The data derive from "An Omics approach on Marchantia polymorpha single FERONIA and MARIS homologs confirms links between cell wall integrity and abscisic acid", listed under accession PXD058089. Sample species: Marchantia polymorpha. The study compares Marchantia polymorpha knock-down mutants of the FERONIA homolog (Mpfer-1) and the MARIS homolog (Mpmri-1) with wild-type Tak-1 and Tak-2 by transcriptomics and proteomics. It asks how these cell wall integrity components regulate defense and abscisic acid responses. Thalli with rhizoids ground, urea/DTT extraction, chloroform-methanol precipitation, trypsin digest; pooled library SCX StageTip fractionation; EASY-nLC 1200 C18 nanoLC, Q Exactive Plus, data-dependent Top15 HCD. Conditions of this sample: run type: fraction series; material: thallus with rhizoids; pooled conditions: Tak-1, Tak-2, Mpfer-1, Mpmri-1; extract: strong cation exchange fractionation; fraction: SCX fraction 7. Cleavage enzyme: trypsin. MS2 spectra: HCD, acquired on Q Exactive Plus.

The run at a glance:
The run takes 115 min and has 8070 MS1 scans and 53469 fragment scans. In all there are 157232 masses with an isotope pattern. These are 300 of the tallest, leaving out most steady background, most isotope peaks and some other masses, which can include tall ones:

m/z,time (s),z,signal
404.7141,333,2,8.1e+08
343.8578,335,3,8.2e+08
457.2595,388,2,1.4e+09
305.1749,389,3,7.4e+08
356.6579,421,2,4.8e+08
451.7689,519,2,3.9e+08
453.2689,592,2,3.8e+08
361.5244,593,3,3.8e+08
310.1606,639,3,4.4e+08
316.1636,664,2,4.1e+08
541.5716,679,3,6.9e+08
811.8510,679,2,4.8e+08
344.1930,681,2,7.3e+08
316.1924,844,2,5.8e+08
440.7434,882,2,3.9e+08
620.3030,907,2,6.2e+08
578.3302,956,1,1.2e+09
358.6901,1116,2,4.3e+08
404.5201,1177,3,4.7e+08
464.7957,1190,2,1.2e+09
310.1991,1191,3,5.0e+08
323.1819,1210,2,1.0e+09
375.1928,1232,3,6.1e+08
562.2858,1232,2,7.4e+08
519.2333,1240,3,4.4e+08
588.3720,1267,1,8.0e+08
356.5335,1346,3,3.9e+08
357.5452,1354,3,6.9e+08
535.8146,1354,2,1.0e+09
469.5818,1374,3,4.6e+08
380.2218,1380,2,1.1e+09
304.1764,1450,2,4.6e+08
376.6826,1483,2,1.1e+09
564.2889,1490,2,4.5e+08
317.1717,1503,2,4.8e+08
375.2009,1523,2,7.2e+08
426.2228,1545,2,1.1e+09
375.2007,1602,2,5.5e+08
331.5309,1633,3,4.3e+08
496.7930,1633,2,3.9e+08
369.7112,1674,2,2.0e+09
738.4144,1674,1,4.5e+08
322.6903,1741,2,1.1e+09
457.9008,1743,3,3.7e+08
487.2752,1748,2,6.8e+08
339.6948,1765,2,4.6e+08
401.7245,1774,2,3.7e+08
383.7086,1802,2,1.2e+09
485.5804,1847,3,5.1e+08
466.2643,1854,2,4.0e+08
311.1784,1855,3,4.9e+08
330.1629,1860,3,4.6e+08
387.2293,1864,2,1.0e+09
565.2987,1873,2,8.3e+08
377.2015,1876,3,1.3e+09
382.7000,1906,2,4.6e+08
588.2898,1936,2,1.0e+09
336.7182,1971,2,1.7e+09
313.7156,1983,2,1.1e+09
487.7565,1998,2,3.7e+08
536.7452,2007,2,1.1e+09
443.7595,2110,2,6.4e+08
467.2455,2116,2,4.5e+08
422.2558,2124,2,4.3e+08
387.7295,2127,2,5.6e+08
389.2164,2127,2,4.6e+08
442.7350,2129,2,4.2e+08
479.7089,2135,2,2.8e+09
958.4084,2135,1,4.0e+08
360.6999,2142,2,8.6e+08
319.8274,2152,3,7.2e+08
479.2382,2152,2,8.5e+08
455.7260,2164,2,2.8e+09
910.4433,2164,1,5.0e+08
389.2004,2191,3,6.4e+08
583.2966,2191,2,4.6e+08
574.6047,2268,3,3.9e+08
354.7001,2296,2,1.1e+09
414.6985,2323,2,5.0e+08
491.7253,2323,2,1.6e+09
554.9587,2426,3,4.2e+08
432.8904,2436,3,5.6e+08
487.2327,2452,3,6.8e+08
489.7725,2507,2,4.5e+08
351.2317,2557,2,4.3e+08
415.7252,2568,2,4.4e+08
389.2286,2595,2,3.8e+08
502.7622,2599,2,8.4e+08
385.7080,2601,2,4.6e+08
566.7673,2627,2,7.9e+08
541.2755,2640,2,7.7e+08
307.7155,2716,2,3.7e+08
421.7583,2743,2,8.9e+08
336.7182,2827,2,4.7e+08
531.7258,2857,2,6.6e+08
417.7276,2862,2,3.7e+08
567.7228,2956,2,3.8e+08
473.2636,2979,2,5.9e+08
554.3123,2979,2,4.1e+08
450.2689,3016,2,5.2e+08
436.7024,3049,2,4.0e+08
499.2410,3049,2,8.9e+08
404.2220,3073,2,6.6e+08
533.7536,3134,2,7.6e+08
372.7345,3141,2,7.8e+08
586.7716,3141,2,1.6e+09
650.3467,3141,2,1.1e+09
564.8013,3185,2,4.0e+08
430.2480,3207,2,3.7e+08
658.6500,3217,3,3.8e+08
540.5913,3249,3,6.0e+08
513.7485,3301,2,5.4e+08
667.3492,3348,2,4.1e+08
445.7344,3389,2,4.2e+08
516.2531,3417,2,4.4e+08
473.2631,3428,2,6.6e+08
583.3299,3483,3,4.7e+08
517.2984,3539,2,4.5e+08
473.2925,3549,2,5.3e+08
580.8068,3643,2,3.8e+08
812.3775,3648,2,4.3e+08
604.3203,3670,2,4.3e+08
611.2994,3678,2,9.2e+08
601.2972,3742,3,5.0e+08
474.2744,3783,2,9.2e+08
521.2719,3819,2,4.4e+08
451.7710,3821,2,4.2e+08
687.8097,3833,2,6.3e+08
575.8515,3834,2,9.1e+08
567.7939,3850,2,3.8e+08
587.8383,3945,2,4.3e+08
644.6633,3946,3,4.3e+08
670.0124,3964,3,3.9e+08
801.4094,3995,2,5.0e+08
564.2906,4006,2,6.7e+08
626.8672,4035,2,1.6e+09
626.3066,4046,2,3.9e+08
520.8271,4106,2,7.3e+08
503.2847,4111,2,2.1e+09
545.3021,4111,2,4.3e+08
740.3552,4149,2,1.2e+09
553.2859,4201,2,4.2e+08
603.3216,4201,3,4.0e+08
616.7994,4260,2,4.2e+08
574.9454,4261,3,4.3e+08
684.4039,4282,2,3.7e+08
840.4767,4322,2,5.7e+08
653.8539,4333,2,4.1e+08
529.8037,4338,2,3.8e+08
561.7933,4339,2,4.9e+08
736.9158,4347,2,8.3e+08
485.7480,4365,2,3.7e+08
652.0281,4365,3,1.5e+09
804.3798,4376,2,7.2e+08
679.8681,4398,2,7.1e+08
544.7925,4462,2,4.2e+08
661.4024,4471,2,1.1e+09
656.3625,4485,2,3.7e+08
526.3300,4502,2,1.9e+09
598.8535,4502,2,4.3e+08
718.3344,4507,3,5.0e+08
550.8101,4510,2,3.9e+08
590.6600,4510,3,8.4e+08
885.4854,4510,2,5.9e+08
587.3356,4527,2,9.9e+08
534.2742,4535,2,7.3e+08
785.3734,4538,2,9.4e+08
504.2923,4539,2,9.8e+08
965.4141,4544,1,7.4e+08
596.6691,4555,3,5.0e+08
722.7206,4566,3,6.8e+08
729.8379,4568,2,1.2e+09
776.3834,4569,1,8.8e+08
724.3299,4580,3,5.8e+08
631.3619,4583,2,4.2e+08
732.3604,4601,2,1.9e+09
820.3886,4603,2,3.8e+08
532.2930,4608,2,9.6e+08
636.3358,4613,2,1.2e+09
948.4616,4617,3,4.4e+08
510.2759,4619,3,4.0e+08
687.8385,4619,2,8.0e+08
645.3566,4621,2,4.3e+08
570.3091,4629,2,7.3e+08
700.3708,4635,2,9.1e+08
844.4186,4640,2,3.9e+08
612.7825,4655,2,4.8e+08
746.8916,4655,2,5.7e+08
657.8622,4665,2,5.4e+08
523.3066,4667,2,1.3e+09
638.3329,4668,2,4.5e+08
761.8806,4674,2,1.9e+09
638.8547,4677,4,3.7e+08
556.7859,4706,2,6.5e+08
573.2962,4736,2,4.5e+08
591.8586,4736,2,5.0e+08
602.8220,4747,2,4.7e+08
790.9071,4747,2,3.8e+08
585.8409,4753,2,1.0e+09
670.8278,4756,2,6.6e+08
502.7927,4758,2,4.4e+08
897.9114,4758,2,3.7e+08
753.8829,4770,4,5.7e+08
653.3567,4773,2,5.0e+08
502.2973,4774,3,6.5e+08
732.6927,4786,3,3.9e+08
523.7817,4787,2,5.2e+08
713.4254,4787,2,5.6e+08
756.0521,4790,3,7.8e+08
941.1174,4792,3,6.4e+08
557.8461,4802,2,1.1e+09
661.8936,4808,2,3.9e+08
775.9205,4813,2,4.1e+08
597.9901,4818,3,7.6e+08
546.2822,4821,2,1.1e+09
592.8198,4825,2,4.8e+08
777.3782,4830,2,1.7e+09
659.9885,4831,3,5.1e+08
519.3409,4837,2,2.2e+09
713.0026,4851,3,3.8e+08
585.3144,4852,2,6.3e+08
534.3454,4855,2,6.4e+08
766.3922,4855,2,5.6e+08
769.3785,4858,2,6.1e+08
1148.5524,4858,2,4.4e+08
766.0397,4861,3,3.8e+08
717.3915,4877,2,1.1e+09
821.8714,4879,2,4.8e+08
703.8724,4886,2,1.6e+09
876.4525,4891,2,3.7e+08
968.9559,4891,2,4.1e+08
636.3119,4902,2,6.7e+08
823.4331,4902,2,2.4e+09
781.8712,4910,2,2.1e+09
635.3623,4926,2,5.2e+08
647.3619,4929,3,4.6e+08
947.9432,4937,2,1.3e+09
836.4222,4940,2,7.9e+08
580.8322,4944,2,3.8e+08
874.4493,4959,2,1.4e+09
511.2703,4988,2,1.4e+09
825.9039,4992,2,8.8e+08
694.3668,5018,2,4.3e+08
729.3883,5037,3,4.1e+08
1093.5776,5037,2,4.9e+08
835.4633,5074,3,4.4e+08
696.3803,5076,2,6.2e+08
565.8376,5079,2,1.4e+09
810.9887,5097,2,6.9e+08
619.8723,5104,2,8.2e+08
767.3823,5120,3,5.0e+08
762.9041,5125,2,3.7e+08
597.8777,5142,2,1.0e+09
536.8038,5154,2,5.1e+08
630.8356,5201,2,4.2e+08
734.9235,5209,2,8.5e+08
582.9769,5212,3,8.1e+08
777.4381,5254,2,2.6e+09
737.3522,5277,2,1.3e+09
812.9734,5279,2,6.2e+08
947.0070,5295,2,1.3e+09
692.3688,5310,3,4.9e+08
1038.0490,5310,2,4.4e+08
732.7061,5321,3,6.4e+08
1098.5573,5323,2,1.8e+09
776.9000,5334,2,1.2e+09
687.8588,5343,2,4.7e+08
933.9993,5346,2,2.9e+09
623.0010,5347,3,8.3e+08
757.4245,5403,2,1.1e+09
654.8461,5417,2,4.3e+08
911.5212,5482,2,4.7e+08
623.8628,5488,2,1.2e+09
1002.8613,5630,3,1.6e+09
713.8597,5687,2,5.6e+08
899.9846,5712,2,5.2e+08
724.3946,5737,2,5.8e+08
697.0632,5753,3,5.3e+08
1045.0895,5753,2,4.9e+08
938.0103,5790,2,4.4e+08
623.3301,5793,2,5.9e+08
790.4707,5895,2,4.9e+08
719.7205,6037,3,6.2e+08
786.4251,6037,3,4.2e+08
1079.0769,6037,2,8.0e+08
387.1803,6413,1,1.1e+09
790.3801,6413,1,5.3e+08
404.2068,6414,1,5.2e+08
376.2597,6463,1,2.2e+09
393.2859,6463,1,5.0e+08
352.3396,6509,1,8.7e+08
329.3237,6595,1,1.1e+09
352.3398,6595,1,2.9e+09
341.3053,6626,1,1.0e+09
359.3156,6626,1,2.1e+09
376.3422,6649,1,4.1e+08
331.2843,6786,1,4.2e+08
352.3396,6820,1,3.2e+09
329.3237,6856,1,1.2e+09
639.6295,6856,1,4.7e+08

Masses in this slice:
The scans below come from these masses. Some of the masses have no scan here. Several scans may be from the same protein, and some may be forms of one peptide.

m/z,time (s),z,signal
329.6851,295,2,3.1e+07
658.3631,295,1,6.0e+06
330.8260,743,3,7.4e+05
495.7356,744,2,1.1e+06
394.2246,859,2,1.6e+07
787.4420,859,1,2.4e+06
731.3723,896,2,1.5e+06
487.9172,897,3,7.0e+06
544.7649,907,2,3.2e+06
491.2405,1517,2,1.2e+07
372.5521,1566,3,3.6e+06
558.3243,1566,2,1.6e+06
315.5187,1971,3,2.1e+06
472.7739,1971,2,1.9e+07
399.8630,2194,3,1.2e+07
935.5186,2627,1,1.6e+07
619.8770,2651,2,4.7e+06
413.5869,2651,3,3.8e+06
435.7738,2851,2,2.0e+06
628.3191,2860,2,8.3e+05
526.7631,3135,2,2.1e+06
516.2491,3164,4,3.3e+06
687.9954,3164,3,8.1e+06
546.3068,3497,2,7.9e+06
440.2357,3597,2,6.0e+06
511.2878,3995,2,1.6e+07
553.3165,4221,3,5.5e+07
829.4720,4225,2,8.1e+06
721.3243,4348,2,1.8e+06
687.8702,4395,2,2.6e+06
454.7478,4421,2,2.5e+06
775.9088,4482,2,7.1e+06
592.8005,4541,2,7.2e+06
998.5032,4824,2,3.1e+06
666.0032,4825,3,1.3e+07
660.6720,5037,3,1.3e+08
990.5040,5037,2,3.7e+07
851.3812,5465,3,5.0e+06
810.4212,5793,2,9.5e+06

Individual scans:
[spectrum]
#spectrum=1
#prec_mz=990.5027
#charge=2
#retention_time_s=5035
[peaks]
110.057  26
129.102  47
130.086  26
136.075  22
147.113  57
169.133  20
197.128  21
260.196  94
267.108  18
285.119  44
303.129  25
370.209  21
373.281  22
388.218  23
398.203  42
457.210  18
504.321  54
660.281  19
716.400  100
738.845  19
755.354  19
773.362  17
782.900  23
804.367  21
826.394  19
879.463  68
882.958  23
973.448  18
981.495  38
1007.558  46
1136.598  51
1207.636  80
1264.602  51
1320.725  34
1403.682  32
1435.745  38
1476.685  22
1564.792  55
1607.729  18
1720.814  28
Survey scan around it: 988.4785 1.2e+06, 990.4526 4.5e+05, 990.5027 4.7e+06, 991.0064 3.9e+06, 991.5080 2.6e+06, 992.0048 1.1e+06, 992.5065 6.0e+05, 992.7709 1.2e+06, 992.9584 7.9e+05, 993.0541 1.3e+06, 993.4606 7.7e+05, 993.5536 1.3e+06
Assignment: GGTSIEDLAEKYPDMIIK
Match confidence: 99%
Other candidates: n/a
Annotated peaks: 129.102 y1-H2O, 130.086 y1-NH3, 136.075 immonium Y, 147.113 y1, 260.196 y2, 285.119 b4-H2O, 303.129 b4, 373.281 y3, 398.203 b5-H2O, 457.210 internal PDMI, 504.321 y4, 660.281 b7, 716.400 y6, 738.845 b14++, 755.354 b8-H2O, 773.362 b8, 782.900 y13++, 804.367 b15++, 826.394 b9-H2O, 879.463 y7, 882.958 y15++, 973.448 b10, 981.495 precursor-H2O++, 1007.558 y8, 1136.598 y9, 1207.636 y10, 1264.602 b12, 1320.725 y11, 1435.745 y12, 1476.685 b14, 1564.792 y13, 1607.729 b15, 1720.814 b16

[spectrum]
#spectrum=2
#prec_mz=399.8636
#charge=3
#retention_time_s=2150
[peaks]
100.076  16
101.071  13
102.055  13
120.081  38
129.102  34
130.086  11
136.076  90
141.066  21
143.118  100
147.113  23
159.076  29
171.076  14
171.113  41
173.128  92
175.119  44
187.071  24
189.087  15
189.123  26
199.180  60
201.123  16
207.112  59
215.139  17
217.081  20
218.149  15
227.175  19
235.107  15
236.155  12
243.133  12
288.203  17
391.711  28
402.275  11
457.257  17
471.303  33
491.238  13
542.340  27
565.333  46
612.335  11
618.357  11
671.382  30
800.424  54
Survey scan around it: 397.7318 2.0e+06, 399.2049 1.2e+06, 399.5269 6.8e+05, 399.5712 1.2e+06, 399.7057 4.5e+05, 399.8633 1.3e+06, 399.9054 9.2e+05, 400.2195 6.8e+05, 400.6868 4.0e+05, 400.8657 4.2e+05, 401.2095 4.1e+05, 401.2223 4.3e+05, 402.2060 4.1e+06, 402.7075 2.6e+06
Assignment: no confident match

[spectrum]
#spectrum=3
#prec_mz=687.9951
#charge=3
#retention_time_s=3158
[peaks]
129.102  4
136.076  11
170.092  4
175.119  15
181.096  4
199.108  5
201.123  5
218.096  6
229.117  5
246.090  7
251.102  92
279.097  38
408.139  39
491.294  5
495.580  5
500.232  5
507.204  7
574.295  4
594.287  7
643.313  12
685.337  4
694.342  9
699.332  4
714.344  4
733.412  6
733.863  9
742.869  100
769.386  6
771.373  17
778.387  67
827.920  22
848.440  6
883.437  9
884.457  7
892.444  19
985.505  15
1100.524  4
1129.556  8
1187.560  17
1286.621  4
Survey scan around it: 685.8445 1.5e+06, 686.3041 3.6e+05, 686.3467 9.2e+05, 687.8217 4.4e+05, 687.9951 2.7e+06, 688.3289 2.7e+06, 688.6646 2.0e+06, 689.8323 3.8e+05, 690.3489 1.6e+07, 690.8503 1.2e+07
Assignment: DYEVAPTVSDHDLESTKR
Match confidence: 99%
Other candidates: n/a
Annotated peaks: 136.076 immonium Y, 175.119 y1, 181.096 internal PT-H2O, 199.108 internal PT, 201.123 internal TV, 229.117 internal EV, 251.102 a2, 279.097 b2, 408.139 b3, 491.294 y4, 500.232 internal PTVSD, 507.204 b4, 594.287 y10++, 685.337 y12-H2O++, 694.342 y12++, 733.412 y6, 733.863 y13-H2O++, 742.869 y13++, 769.386 y14-H2O++, 778.387 y14++, 827.920 y15++, 848.440 y7, 883.437 y16-H2O++, 892.444 y16++, 985.505 y8, 1100.524 y9, 1187.560 y10, 1286.621 y11

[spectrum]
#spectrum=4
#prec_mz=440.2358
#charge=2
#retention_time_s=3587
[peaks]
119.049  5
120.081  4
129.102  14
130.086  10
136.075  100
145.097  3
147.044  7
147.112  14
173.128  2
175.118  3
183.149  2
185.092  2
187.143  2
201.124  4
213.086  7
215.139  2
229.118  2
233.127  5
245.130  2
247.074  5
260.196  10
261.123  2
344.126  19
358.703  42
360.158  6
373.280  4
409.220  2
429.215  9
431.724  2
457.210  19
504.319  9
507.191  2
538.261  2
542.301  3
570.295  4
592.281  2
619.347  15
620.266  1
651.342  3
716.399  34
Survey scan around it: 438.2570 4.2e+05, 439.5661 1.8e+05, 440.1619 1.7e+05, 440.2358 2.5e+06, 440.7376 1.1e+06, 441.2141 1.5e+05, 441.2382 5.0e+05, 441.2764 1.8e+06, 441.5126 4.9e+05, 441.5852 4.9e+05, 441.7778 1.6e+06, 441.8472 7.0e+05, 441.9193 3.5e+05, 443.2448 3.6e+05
Against scan 1, the neutral mass is about 1100.53 Da lighter. Shared peaks include that scan's y1, y2, y3, y4 and y6. Shifted by that mass: scan 1's b15 to 507.191 (b4 here).
Assignment: YPDMIIK
Match confidence: 99%
Other candidates: n/a
Annotated peaks: 129.102 y1-H2O, 130.086 y1-NH3, 136.075 immonium Y, 147.112 y1, 185.092 internal PD-CO, 213.086 internal PD, 233.127 a2, 245.130 internal MI, 247.074 internal DM, 260.196 y2, 261.123 b2, 344.126 internal PDM, 358.703 y6++, 360.158 internal DMI, 373.280 y3, 431.724 precursor-NH3++, 457.210 internal PDMI, 504.319 y4, 507.191 b4, 570.295 internal PDMII, 619.347 y5, 716.399 y6

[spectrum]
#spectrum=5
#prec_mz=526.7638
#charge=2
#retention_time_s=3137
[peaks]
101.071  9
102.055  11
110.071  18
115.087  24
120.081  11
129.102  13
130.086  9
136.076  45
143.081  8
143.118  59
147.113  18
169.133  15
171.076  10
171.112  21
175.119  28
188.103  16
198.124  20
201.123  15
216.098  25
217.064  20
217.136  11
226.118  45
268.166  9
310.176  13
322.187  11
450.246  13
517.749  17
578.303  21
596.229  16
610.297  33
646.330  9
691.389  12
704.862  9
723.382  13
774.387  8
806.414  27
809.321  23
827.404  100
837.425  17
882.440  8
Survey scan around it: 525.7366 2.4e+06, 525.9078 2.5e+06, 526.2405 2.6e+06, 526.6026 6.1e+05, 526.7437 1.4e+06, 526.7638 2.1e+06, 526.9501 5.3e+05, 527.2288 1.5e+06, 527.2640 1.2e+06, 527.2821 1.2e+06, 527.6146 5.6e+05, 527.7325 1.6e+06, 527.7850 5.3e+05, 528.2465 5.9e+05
Assignment: NTNIGGWYK
Match confidence: 99%
Other candidates: n/a
Annotated peaks: 129.102 y1-H2O, 130.086 y1-NH3, 136.076 immonium Y, 147.113 y1, 188.103 a2, 216.098 b2, 310.176 y2, 610.297 y5, 723.382 y6, 837.425 y7

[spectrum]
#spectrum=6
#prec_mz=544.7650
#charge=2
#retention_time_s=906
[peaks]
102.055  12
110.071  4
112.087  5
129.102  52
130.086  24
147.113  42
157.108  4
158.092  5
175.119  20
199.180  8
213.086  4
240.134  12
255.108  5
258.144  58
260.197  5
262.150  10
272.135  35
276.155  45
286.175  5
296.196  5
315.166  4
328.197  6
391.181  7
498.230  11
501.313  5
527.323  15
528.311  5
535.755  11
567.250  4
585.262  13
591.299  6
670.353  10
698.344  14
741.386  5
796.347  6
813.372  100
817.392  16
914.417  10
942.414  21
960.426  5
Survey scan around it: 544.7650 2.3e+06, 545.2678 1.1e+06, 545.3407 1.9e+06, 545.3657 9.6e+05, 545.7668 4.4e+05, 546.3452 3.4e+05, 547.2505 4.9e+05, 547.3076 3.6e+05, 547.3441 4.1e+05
Assignment: RDPESLDEK
Match confidence: 99%
Other candidates: n/a
Annotated peaks: 102.055 immonium E, 112.087 immonium R-NH3, 129.102 y1-H2O, 130.086 y1-NH3, 147.113 y1, 213.086 internal DP, 255.108 b2-NH3, 258.144 y2-H2O, 272.135 b2, 276.155 y2, 391.181 y3, 498.230 b4, 535.755 precursor-H2O++, 567.250 b5-H2O, 585.262 b5, 591.299 y5, 670.353 a6, 698.344 b6, 796.347 b7-NH3, 813.372 b7, 817.392 y7, 914.417 y8-H2O, 942.414 b8

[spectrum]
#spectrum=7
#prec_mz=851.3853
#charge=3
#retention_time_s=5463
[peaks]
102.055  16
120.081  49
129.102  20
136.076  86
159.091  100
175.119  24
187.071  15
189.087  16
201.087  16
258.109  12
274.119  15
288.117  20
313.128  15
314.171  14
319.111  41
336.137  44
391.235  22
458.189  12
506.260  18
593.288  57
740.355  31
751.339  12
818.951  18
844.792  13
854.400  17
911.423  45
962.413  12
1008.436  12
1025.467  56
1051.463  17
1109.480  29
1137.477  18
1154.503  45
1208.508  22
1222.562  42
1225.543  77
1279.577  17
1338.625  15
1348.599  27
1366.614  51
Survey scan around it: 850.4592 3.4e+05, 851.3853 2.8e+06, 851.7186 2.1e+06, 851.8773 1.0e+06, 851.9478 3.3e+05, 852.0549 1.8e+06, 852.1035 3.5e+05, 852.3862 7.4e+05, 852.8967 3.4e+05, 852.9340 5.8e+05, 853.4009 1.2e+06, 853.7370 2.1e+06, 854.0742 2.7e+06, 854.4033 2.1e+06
Assignment: STSEALEAFDYIAENGNFSTTER
Match confidence: 99%
Other candidates: n/a
Annotated peaks: 102.055 immonium E, 120.081 immonium F, 136.076 immonium Y, 175.119 y1, 189.087 b2, 201.087 internal EA, 258.109 b3-H2O, 288.117 internal SEA, 314.171 internal EAL, 458.189 b5-H2O, 506.260 y4, 593.288 y5, 740.355 y6, 751.339 y13++, 854.400 y7, 911.423 y8, 1008.436 y9-NH3, 1025.467 y9, 1051.463 b10, 1137.477 y10-NH3, 1154.503 y10, 1208.508 y11-NH3, 1225.543 y11, 1338.625 y12

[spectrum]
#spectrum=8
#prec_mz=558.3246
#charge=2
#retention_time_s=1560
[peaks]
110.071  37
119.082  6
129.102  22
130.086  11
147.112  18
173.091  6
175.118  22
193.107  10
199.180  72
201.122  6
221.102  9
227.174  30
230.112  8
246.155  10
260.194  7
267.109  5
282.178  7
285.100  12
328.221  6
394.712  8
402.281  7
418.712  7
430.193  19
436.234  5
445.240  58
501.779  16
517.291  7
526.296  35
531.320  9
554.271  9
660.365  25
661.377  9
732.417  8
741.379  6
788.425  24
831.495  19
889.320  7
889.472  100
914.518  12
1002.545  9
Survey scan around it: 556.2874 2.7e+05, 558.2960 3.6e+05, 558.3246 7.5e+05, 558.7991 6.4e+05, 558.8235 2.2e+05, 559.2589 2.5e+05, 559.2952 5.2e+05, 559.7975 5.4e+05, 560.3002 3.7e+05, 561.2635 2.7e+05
Assignment: LITQEEVKR
Match confidence: 99%
Other candidates: n/a
Annotated peaks: 175.118 y1, 199.180 a2, 227.174 b2, 230.112 internal TQ, 328.221 b3, 394.712 y6++, 402.281 y3, 436.234 y7-H2O++, 445.240 y7++, 501.779 y8++, 531.320 y4, 660.365 y5, 788.425 y6, 889.472 y7, 1002.545 y8

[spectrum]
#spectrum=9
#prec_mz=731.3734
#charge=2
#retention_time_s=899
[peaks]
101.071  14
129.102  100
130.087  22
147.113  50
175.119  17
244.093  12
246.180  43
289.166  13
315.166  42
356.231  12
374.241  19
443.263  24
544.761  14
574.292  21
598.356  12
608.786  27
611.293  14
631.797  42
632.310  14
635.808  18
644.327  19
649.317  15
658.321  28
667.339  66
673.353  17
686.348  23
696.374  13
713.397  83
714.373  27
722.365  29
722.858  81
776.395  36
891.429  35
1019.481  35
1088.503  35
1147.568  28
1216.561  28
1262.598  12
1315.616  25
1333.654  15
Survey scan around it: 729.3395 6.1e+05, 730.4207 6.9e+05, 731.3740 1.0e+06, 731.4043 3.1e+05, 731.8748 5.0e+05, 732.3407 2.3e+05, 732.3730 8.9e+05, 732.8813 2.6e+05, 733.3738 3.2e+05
Assignment: KADKQDC(cam)IEQVK
Match confidence: 99%
Other candidates: n/a
Annotated peaks: 101.071 immonium Q, 129.102 y1-H2O, 130.087 y1-NH3, 147.113 y1, 244.093 internal QD, 246.180 y2, 315.166 b3, 356.231 y3-H2O, 374.241 y3, 443.263 b4, 544.761 b9++, 574.292 y9++, 598.356 y5-H2O, 608.786 b10++, 631.797 y10++, 649.317 b11-H2O++, 658.321 b11++, 686.348 b6, 722.365 precursor-H2O++, 722.858 precursor-NH3++, 776.395 y6, 891.429 y7, 1019.481 y8, 1088.503 b9, 1147.568 y9, 1216.561 b10, 1262.598 y10, 1315.616 b11, 1333.654 y11

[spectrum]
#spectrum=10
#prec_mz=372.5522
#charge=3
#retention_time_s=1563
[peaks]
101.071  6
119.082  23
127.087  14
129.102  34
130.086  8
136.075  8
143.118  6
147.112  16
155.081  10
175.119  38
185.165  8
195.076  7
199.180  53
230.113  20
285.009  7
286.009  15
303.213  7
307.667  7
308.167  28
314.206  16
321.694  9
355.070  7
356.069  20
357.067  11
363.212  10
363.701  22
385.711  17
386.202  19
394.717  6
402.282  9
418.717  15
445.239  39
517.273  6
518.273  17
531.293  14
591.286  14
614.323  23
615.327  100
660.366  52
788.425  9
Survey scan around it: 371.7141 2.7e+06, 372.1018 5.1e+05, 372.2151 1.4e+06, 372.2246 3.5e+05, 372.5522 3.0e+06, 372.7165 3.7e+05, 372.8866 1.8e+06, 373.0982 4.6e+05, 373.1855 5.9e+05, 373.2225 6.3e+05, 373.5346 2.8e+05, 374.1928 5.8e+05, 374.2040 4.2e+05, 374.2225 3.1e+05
Same neutral mass as scan 8, in a different charge state and at about the same time. The peaks in common include scan 8's y1, y3, y5, y6, y6++ and y7++.
Assignment: LITQEEVKR
Match confidence: 99%
Other candidates: n/a
Annotated peaks: 101.071 immonium Q, 175.119 y1, 199.180 a2, 303.213 y2, 385.711 y6-H2O++, 386.202 y6-NH3++, 394.717 y6++, 402.282 y3, 445.239 y7++, 660.366 y5, 788.425 y6

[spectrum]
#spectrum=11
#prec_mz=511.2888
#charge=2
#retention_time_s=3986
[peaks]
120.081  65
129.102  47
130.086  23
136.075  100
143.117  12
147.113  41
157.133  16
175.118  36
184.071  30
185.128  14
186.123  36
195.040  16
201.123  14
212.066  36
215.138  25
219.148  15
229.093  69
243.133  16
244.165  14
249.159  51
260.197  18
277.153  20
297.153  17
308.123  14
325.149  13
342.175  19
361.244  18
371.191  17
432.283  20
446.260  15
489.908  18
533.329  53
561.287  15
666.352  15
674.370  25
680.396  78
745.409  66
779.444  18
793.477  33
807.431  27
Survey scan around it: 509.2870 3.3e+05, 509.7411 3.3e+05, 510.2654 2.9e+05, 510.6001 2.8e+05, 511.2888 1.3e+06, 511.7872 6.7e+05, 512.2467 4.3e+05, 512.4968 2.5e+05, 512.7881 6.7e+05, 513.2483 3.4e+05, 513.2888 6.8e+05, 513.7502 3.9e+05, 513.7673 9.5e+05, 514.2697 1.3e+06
Assignment: NNLFTATLK
Match confidence: 99%
Other candidates: n/a
Annotated peaks: 120.081 immonium F, 129.102 y1-H2O, 130.086 y1-NH3, 147.113 y1, 212.066 b2-NH3, 215.138 internal TL, 229.093 b2, 260.197 y2, 325.149 b3-NH3, 342.175 b3, 361.244 y3, 432.283 y4, 533.329 y5, 680.396 y6, 793.477 y7

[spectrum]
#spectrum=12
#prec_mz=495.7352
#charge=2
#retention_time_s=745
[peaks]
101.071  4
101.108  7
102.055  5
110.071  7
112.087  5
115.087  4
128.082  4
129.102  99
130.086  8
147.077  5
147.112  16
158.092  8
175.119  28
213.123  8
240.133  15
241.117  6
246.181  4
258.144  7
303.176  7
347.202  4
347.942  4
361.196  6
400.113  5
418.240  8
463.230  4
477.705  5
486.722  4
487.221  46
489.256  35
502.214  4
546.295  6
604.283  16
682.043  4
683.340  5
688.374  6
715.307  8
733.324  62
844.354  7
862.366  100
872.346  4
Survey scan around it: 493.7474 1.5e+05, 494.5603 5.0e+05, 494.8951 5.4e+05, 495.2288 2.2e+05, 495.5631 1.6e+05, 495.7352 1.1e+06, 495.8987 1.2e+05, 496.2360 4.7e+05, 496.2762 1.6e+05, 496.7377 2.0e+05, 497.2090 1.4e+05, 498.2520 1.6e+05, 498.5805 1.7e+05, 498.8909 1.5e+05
Assignment: KEEDQWR
Match confidence: 99%
Other candidates: n/a
Annotated peaks: 101.071 immonium Q, 101.108 a1, 102.055 immonium E, 112.087 immonium R-NH3, 158.092 y1-NH3, 175.119 y1, 240.133 b2-H2O, 241.117 b2-NH3, 258.144 b2, 361.196 y2, 487.221 precursor-NH3++, 489.256 y3, 502.214 b4, 604.283 y4, 715.307 y5-H2O, 733.324 y5, 844.354 y6-H2O, 862.366 y6

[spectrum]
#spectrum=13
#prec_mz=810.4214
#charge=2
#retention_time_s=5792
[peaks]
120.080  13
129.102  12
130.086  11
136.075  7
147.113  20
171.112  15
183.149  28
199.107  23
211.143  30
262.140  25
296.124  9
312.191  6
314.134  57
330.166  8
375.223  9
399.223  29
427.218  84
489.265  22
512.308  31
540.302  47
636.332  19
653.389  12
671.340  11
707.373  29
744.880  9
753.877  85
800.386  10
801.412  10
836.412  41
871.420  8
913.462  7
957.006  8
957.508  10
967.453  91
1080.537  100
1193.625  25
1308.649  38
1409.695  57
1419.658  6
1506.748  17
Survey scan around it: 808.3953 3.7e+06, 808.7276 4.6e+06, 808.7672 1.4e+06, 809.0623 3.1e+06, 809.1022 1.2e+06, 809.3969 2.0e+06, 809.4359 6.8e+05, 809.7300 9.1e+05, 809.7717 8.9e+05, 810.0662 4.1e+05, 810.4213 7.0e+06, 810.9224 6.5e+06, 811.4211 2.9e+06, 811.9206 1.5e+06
Assignment: IPTDILMEAFNLDK
Match confidence: 99%
Other candidates: n/a
Annotated peaks: 120.080 immonium F, 129.102 y1-H2O, 130.086 y1-NH3, 147.113 y1, 171.112 internal PT-CO, 183.149 a2, 199.107 internal PT, 211.143 b2, 262.140 y2, 296.124 internal PTD-H2O, 312.191 b3, 314.134 internal PTD, 330.166 internal TDI, 375.223 y3, 399.223 a4, 427.218 b4, 489.265 y4, 512.308 a5, 540.302 b5, 636.332 y5, 653.389 b6, 671.340 internal PTDILM, 707.373 y6, 744.880 y13-H2O++, 753.877 y13++, 801.412 precursor-H2O++, 836.412 y7, 913.462 b8, 967.453 y8, 1080.537 y9, 1193.625 y10, 1308.649 y11, 1409.695 y12, 1506.748 y13

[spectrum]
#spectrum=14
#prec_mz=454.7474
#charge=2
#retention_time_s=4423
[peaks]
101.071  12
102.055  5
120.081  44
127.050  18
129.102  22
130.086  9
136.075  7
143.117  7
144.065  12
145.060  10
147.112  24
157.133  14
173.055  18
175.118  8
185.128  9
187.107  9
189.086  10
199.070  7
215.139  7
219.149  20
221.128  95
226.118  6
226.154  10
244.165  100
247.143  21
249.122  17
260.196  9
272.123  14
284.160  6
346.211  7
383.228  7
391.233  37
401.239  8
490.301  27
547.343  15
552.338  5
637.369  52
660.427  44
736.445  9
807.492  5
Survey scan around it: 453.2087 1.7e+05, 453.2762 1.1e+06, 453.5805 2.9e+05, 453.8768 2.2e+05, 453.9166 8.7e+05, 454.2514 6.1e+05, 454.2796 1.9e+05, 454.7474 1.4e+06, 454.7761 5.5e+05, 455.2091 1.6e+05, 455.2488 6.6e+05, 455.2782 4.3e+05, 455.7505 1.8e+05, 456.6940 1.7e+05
Assignment: GDVFVFPK
Match confidence: 99%
Other candidates: n/a
Annotated peaks: 120.081 immonium F, 129.102 y1-H2O, 130.086 y1-NH3, 145.060 a2, 147.112 y1, 173.055 b2, 219.149 internal VF-CO, 226.154 y2-H2O, 244.165 y2, 247.143 internal VF, 272.123 b3, 346.211 internal VFV, 391.233 y3, 490.301 y4, 637.369 y5

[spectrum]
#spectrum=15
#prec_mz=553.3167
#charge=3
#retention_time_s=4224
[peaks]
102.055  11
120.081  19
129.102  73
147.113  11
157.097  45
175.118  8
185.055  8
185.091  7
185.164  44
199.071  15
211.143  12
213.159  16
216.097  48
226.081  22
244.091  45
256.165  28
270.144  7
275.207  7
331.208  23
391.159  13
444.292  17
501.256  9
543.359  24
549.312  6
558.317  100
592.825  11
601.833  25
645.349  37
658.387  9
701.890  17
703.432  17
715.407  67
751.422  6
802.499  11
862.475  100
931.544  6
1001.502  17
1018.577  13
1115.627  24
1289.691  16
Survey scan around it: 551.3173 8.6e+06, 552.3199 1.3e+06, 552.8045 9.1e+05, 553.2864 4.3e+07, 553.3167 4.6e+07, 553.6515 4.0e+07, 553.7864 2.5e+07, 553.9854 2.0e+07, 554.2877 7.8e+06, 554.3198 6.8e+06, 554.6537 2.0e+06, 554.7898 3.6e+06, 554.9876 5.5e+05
Assignment: GVVISSPSEVSEVIKK
Match confidence: 99%
Other candidates: n/a
Annotated peaks: 102.055 immonium E, 129.102 a2, 147.113 y1, 157.097 b2, 185.091 internal SP, 185.164 internal VI-CO, 213.159 internal VI, 256.165 b3, 275.207 y2, 549.312 y10-H2O++, 558.317 y10++, 592.825 y11-H2O++, 601.833 y11++, 645.349 y12++, 701.890 y13++, 703.432 y6, 751.422 y14++, 802.499 y7, 931.544 y8, 1018.577 y9, 1115.627 y10, 1289.691 y12
Another precursor seems to contribute: NEFGDVIGVR/2 at m/z 553.29, with 175.118 y1, 244.091 b2, 331.208 y3, 391.159 b3, 444.292 y4, 543.359 y5, 658.387 y6, 715.407 y7, 862.475 y8

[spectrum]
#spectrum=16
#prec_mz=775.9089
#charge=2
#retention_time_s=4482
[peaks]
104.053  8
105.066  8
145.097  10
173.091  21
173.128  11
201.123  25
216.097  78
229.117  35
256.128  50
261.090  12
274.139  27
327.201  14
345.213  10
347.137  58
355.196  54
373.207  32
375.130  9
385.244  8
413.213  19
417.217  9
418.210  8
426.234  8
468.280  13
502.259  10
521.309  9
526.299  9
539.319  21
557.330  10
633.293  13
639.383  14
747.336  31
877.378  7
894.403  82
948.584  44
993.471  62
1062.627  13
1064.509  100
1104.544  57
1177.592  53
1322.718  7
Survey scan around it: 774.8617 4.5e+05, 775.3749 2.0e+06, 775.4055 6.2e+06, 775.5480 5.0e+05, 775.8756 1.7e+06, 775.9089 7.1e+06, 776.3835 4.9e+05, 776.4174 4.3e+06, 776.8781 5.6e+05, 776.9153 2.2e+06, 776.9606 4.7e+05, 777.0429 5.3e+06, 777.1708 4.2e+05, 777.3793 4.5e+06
Assignment: TATVIAVFNSENAGR with an M+1 precursor
Match confidence: 90%
Other candidates: n/a
Annotated peaks: 145.097 a2, 173.091 b2, 173.128 internal TV-CO, 201.123 internal TV, 256.128 b3-H2O, 274.139 b3, 345.213 a4, 355.196 b4-H2O, 373.207 b4, 385.244 internal ATVI, 417.217 y4, 468.280 b5-H2O, 539.319 b6-H2O, 557.330 b6, 633.293 y6, 747.336 y7, 877.378 y8-NH3, 894.403 y8, 993.471 y9, 1064.509 y10, 1177.592 y11

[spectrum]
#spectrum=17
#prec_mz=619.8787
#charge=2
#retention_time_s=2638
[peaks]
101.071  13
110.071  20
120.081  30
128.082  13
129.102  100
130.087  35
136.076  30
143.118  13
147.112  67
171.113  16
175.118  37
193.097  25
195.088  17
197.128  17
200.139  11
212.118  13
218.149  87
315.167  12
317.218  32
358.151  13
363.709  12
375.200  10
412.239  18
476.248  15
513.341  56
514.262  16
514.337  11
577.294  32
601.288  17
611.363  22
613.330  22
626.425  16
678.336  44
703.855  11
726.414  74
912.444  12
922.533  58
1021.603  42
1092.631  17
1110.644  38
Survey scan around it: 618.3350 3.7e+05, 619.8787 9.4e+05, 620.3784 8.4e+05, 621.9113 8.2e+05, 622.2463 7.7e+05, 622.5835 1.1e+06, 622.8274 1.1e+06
Assignment: KGEAQVIPVVAK
Match confidence: 99%
Other candidates: n/a
Annotated peaks: 101.071 immonium Q, 129.102 y1-H2O, 130.087 y1-NH3, 143.118 internal VA-CO, 147.112 y1, 171.113 internal VA, 197.128 internal PV, 200.139 y2-H2O, 218.149 y2, 315.167 b3, 317.218 y3, 363.709 b7++, 412.239 b8++, 513.341 y5, 514.262 b5, 611.363 precursor-NH3++, 613.330 b6, 626.425 y6, 726.414 b7, 922.533 b9, 1021.603 b10, 1092.631 b11, 1110.644 y11

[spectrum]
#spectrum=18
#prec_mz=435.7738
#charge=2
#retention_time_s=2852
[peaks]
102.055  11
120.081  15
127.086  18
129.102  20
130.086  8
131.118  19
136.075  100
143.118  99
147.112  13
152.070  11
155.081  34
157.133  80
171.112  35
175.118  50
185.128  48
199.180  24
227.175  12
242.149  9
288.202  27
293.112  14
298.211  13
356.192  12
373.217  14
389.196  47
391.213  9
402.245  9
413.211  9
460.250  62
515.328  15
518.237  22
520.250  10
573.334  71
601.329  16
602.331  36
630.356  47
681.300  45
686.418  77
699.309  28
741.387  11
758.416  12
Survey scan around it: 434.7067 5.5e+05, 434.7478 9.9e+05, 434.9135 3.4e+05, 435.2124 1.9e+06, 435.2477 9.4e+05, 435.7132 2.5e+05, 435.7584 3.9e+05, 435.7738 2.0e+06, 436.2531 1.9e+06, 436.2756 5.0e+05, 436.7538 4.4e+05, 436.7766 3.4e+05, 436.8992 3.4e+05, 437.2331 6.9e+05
Assignment: ALILSPTR
Match confidence: 60%
Other candidates: AIILSPTR (35%)
I/L variants: identical fragment masses.
Annotated peaks (first sequence): 157.133 a2, 175.118 y1, 185.128 b2, 298.211 b3, 356.192 y3-NH3, 373.217 y3, 460.250 y4, 573.334 y5, 686.418 y6
Another precursor seems to contribute: LQDLLNR/2 at m/z 436.25, with 242.149 b2, 402.245 y3, 515.328 y4, 630.356 y5, 758.416 y6

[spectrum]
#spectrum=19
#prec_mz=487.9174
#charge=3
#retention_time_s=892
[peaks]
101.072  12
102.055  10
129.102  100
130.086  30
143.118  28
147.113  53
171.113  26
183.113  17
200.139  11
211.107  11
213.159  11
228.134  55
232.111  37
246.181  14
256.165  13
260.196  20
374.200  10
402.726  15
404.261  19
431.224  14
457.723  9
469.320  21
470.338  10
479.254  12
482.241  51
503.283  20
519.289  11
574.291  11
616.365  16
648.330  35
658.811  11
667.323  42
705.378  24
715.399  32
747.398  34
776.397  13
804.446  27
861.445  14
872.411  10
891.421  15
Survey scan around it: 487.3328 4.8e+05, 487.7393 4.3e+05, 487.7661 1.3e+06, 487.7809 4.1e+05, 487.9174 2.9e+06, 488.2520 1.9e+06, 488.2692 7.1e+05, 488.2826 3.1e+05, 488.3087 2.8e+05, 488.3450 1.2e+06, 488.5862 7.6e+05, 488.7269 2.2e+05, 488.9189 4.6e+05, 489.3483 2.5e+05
The same neutral mass as scan 9, in a different charge state and at about the same time. Shared peaks include scan 9's y1, y2, y6, y7 and y9++.
Assignment: KADKQDC(cam)IEQVK
Match confidence: 99%
Other candidates: n/a
Annotated peaks: 101.072 immonium Q, 102.055 immonium E, 129.102 y1-H2O, 130.086 y1-NH3, 147.113 y1, 183.113 b2-NH3, 200.139 b2, 246.181 y2, 482.241 precursor-NH3+++, 503.283 y4, 574.291 y9++, 616.365 y5, 658.811 y11-NH3++, 667.323 y11++, 776.397 y6, 891.421 y7

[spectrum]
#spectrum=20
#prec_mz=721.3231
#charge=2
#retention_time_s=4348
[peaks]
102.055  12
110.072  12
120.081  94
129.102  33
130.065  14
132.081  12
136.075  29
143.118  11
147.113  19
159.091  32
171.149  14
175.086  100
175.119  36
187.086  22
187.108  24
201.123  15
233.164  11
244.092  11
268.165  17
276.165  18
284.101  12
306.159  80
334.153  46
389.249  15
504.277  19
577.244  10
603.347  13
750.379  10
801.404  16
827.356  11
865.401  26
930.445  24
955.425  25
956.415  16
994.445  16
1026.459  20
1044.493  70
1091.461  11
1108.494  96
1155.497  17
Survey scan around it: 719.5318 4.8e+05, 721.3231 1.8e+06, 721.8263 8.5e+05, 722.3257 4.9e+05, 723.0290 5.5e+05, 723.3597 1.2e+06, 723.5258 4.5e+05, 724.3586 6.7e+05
Assignment: FWNEDM(ox)VDITR
Match confidence: 99%
Other candidates: n/a
Annotated peaks: 102.055 immonium E, 120.081 immonium F, 159.091 immonium W, 175.119 y1, 244.092 internal NE, 276.165 y2, 306.159 a2, 334.153 b2, 389.249 y3, 504.277 y4, 577.244 b4, 603.347 y5, 750.379 y6, 801.404 y7-CH4SO, 865.401 y7, 930.445 y8-CH4SO, 994.445 y8, 1044.493 y9-CH4SO, 1091.461 y9-NH3, 1108.494 y9

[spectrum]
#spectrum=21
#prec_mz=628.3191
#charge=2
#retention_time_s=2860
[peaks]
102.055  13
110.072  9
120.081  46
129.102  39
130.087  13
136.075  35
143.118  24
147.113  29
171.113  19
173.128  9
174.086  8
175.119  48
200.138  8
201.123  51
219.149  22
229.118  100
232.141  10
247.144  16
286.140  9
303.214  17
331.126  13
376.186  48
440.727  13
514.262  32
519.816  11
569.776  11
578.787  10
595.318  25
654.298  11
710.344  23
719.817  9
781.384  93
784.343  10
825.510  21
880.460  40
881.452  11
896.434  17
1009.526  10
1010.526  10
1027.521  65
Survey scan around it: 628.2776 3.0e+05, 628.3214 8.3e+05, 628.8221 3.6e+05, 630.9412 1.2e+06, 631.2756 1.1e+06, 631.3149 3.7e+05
Assignment: VEFVADYEKR
Match confidence: 99%
Other candidates: n/a
Annotated peaks: 102.055 immonium E, 120.081 immonium F, 136.075 immonium Y, 143.118 internal VA-CO, 171.113 internal VA, 175.119 y1, 201.123 a2, 219.149 internal FV-CO, 229.118 b2, 247.144 internal FV, 286.140 internal VAD, 303.214 y2, 376.186 b3, 440.727 y7++, 514.262 y8++, 569.776 y9-H2O++, 578.787 y9++, 595.318 y4, 710.344 y5, 781.384 y6, 880.460 y7, 1027.521 y8

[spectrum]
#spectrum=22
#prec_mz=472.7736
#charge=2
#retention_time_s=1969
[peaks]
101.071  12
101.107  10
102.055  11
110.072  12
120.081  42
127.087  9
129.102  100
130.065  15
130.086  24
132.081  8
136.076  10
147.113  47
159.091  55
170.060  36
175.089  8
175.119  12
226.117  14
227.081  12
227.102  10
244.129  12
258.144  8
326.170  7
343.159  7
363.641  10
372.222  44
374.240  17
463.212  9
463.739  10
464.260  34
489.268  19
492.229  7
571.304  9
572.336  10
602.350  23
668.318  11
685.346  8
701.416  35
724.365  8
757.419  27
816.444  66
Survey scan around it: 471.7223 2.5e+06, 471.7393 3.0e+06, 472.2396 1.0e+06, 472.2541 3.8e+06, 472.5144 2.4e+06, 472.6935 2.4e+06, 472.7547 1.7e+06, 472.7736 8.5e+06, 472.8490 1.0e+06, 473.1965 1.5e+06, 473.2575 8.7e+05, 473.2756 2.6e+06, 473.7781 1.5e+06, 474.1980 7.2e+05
Assignment: KDVIDNLK
Match confidence: 99%
Other candidates: n/a
Annotated peaks: 101.107 a1, 129.102 y1-H2O, 130.086 y1-NH3, 147.113 y1, 226.117 b2-H2O, 227.102 b2-NH3, 244.129 b2, 326.170 b3-NH3, 343.159 internal IDN, 374.240 y3, 464.260 precursor-NH3++, 489.268 y4, 571.304 b5, 602.350 y5, 668.318 b6-NH3, 685.346 b6, 701.416 y6, 816.444 y7

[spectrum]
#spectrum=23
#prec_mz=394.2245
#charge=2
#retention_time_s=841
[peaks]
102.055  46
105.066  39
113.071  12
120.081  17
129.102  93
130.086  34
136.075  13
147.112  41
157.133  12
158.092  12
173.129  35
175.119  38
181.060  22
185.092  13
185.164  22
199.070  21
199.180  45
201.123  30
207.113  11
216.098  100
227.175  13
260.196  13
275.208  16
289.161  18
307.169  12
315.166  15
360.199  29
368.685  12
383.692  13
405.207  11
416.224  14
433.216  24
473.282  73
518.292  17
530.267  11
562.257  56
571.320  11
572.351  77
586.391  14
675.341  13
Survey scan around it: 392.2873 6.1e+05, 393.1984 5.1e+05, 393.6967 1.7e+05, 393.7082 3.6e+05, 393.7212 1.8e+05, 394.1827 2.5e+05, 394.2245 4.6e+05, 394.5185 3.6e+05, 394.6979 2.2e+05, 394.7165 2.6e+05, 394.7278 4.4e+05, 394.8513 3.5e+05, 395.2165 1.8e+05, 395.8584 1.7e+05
Assignment: SQVLAGGR
Match confidence: 99%
Other candidates: n/a
Annotated peaks: 158.092 y1-NH3, 175.119 y1, 199.070 b2-NH3, 216.098 b2, 289.161 y3, 315.166 b3, 360.199 y4, 473.282 y5, 572.351 y6

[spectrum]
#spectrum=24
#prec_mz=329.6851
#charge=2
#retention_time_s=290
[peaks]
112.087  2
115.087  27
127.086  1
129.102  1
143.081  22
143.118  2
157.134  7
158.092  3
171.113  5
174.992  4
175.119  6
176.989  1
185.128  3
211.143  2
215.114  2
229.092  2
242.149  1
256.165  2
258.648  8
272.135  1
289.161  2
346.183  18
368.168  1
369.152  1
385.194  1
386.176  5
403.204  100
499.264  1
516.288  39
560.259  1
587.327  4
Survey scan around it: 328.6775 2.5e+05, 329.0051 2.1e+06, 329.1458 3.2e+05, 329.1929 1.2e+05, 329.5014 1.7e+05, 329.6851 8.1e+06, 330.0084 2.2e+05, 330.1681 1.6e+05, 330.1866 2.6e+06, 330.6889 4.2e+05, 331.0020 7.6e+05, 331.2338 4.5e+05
Assignment: AALGGGGR
Match confidence: 99%
Other candidates: n/a
Annotated peaks: 112.087 immonium R-NH3, 115.087 a2, 143.081 b2, 143.118 internal LG-CO, 157.134 internal AL-CO, 158.092 y1-NH3, 171.113 internal LG, 175.119 y1, 185.128 internal AL, 215.114 y2-NH3, 229.092 internal GGGG, 242.149 internal ALG, 256.165 b3, 258.648 y6++, 272.135 y3-NH3, 289.161 y3, 346.183 y4, 386.176 y5-NH3, 403.204 y5, 499.264 y6-NH3, 516.288 y6, 587.327 y7

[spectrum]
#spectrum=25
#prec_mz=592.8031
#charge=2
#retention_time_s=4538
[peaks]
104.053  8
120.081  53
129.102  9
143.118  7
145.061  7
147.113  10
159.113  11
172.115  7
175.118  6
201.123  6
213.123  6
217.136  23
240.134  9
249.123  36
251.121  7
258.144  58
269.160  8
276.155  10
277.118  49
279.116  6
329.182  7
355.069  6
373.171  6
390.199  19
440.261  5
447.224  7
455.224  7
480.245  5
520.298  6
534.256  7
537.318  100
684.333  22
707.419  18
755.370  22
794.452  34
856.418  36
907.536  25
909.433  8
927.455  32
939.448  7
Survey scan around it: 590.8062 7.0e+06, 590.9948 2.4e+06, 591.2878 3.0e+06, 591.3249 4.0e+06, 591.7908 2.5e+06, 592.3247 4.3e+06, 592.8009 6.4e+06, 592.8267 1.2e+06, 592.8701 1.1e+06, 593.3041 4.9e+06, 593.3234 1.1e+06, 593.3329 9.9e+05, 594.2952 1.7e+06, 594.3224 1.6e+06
Assignment: SGLATAFFNEK
Match confidence: 99%
Other candidates: n/a
Annotated peaks: 120.081 immonium F, 129.102 y1-H2O, 145.061 b2, 147.113 y1, 240.134 b3-H2O, 258.144 b3, 276.155 y2, 329.182 b4, 373.171 y3-NH3, 390.199 y3, 455.224 y8-H2O++, 684.333 y5, 755.370 y6, 856.418 y7, 927.455 y8

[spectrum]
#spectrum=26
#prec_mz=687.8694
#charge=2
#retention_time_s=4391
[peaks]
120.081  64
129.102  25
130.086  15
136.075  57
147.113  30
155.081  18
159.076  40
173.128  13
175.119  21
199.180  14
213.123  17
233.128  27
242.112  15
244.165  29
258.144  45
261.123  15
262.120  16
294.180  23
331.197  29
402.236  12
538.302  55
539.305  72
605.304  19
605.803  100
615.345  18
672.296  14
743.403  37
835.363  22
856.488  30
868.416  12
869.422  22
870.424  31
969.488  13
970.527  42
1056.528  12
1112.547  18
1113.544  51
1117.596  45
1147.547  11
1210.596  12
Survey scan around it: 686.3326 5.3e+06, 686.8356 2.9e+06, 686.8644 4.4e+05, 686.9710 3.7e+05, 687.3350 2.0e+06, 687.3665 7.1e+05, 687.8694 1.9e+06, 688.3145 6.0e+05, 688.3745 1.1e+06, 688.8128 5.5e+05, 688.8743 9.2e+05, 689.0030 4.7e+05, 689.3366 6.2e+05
Assignment: SAVFNLQNVASPK
Match confidence: 99%
Other candidates: n/a
Annotated peaks: 120.081 immonium F, 129.102 y1-H2O, 130.086 y1-NH3, 147.113 y1, 159.076 b2, 244.165 y2, 258.144 b3, 331.197 y3, 402.236 y4, 615.345 y6, 743.403 y7, 856.488 y8, 970.527 y9, 1117.596 y10

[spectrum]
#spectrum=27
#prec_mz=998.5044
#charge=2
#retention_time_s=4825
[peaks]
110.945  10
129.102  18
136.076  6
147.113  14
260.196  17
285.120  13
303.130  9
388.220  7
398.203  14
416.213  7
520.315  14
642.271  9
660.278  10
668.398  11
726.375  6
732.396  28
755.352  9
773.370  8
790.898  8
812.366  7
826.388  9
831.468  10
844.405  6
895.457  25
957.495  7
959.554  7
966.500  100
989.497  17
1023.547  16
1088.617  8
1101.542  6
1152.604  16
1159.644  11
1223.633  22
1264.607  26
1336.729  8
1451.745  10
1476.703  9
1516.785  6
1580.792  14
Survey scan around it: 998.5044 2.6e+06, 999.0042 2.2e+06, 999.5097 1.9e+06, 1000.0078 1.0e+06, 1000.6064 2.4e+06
Relative to scan 1, this peptide measures about 16.00 Da heavier. The peaks in common include scan 1's b4, b7, b8, b12, b14, y1 and y2. Moved by the same mass, divided by the ion's charge: that scan's b15++ to 812.366, y4 to 520.315, y6 to 732.396, y7 to 895.457, y8 to 1023.547.
Assignment: GGTSIEDLAEKYPDM(ox)IIK
Match confidence: 99%
Other candidates: n/a
Annotated peaks: 129.102 y1-H2O, 136.076 immonium Y, 147.113 y1, 260.196 y2, 285.120 b4-H2O, 303.130 b4, 388.220 a5, 398.203 b5-H2O, 416.213 b5, 520.315 y4, 642.271 b7-H2O, 660.278 b7, 668.398 y6-CH4SO, 726.375 y12++, 732.396 y6, 755.352 b8-H2O, 773.370 b8, 790.898 y13++, 812.366 b15++, 826.388 b9-H2O, 844.405 b9, 895.457 y7, 959.554 y8-CH4SO, 966.500 precursor-CH4SO++, 989.497 precursor-H2O++, 1023.547 y8, 1101.542 b11, 1152.604 y9, 1223.633 y10, 1264.607 b12, 1336.729 y11, 1451.745 y12, 1476.703 b14, 1516.785 y13-CH4SO, 1580.792 y13

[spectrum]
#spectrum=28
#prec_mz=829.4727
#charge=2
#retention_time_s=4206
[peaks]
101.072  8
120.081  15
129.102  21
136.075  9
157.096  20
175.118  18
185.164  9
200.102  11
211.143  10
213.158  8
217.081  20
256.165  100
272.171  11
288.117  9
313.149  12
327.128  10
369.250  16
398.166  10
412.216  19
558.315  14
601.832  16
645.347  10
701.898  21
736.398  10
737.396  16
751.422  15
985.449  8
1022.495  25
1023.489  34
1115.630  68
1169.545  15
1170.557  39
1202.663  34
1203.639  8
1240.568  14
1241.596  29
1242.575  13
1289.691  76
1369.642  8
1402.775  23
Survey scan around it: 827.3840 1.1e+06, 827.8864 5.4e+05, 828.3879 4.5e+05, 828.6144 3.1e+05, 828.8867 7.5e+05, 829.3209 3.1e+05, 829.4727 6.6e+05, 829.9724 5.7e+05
The same neutral mass as scan 15, in a different charge state and at about the same time. Shared peaks include scan 15's b3, y10, y10++, y11++, y12, y12++, y13++ and y14++.
Assignment: GVVISSPSEVSEVIKK
Match confidence: 90%
Other candidates: n/a
Annotated peaks: 129.102 a2, 157.096 b2, 185.164 internal VI-CO, 213.158 internal VI, 217.081 internal SE, 256.165 b3, 369.250 b4, 558.315 y10++, 601.832 y11++, 645.347 y12++, 701.898 y13++, 751.422 y14++, 1115.630 y10, 1202.663 y11, 1289.691 y12, 1402.775 y13

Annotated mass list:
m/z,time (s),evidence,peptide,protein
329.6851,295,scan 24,AALGGGGR,RNA helicase (A0A2R6XGR8)
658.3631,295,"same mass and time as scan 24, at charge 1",AALGGGGR,RNA helicase (A0A2R6XGR8)
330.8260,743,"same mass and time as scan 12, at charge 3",KEEDQWR,Prostaglandin E synthase 2 (A0A176WRG5)
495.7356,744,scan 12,KEEDQWR,Prostaglandin E synthase 2 (A0A176WRG5)
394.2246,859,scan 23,SQVLAGGR,"Succinate--CoA ligase [ADP-forming] subunit beta, mitochondrial (A0A176VDU7)"
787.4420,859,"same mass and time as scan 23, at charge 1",SQVLAGGR,"Succinate--CoA ligase [ADP-forming] subunit beta, mitochondrial (A0A176VDU7)"
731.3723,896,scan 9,KADKQDC(cam)IEQVK,"Succinate--CoA ligase [ADP-forming] subunit beta, mitochondrial (A0A176VDU7)"
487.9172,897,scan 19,KADKQDC(cam)IEQVK,"Succinate--CoA ligase [ADP-forming] subunit beta, mitochondrial (A0A176VDU7)"
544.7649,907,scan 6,RDPESLDEK,Large ribosomal subunit protein mL54 (A0A176VSF3)
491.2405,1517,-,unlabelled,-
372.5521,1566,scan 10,LITQEEVKR,Uncharacterized protein (A0A176W4Q3)
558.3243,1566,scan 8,LITQEEVKR,Uncharacterized protein (A0A176W4Q3)
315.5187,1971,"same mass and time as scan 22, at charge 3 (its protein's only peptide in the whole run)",KDVIDNLK,Uncharacterized protein (A0A176VVZ0) (rests on one peptide)
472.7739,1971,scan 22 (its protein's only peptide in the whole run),KDVIDNLK,Uncharacterized protein (A0A176VVZ0) (rests on one peptide)
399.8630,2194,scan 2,unlabelled,-
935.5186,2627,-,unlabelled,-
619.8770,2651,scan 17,KGEAQVIPVVAK,Large ribosomal subunit protein mL54 (A0A176VSF3)
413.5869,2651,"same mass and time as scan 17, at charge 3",KGEAQVIPVVAK,Large ribosomal subunit protein mL54 (A0A176VSF3)
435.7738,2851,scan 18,ALILSPTR (I or L uncertain),RNA helicase (A0A2R6XGR8)
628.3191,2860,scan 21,VEFVADYEKR,RNA helicase (A0A2R6XGR8)
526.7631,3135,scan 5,NTNIGGWYK,Prostaglandin E synthase 2 (A0A176WRG5)
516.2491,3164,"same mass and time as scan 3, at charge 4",DYEVAPTVSDHDLESTKR,Uncharacterized protein (A0A176WLK6)
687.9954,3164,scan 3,DYEVAPTVSDHDLESTKR,Uncharacterized protein (A0A176WLK6)
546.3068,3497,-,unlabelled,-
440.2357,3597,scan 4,YPDMIIK,"Succinate--CoA ligase [ADP-forming] subunit beta, mitochondrial (A0A176VDU7)"
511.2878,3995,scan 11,NNLFTATLK,Germin-like protein (A0A176W6C2)
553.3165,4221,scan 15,GVVISSPSEVSEVIKK,"Succinate--CoA ligase [ADP-forming] subunit beta, mitochondrial (A0A176VDU7)"
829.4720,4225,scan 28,GVVISSPSEVSEVIKK,"Succinate--CoA ligase [ADP-forming] subunit beta, mitochondrial (A0A176VDU7)"
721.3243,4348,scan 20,FWNEDM(ox)VDITR,Uncharacterized protein (A0A176W4Q3)
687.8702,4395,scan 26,SAVFNLQNVASPK,Uncharacterized protein (A0A176WLK6)
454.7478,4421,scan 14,GDVFVFPK,Germin-like protein (A0A176W6C2)
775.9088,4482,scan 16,TATVIAVFNSENAGR with an M+1 precursor,Germin-like protein (A0A176W6C2)
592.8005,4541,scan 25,SGLATAFFNEK,RNA helicase (A0A2R6XGR8)
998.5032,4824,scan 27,GGTSIEDLAEKYPDM(ox)IIK,"Succinate--CoA ligase [ADP-forming] subunit beta, mitochondrial (A0A176VDU7)"
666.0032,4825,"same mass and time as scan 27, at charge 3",GGTSIEDLAEKYPDM(ox)IIK,"Succinate--CoA ligase [ADP-forming] subunit beta, mitochondrial (A0A176VDU7)"
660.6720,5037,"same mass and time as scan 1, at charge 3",GGTSIEDLAEKYPDMIIK,"Succinate--CoA ligase [ADP-forming] subunit beta, mitochondrial (A0A176VDU7)"
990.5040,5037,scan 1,GGTSIEDLAEKYPDMIIK,"Succinate--CoA ligase [ADP-forming] subunit beta, mitochondrial (A0A176VDU7)"
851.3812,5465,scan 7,STSEALEAFDYIAENGNFSTTER,Prostaglandin E synthase 2 (A0A176WRG5)
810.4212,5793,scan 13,IPTDILMEAFNLDK,Germin-like protein (A0A176W6C2)

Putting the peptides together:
- Scans 1, 4, 9, 15, 19, 23, 27 and 28: 5 peptides of Succinate--CoA ligase [ADP-forming] subunit beta, mitochondrial (AXG93_1923s1180, A0A176VDU7). These scans cover residues 64-79, 91-98, 179-196 and 221-232 of its 491 residues.
- Scans 3 and 26: 2 peptides of Uncharacterized protein (AXG93_1467s1130, A0A176WLK6). These scans cover residues 34-46 and 238-255 of its 290 residues.
- Scans 5, 7 and 12: 3 peptides of Prostaglandin E synthase 2 (AXG93_1587s1130, A0A176WRG5). These scans cover residues 181-187, 205-227 and 306-314 of its 345 residues.
- Scans 6 and 17: 2 peptides of Large ribosomal subunit protein mL54 (AXG93_620s1290, A0A176VSF3). These scans cover residues 31-42 and 89-97 of its 121 residues.
- Scans 8, 10 and 20: 2 peptides of Uncharacterized protein (AXG93_3911s1270, A0A176W4Q3). These scans cover residues 157-167 and 573-581 of its 669 residues.
- Scans 11, 13, 14 and 16: 4 peptides of Germin-like protein (AXG93_2175s1920, A0A176W6C2). These scans cover residues 118-126, 128-135, 149-163 and 177-190 of its 248 residues.
- Scans 18, 21, 24 and 25: 4 peptides of RNA helicase (MARPO_0015s0089, A0A2R6XGR8). These scans cover residues 281-288, 431-440, 556-566 and 596-603 of its 659 residues.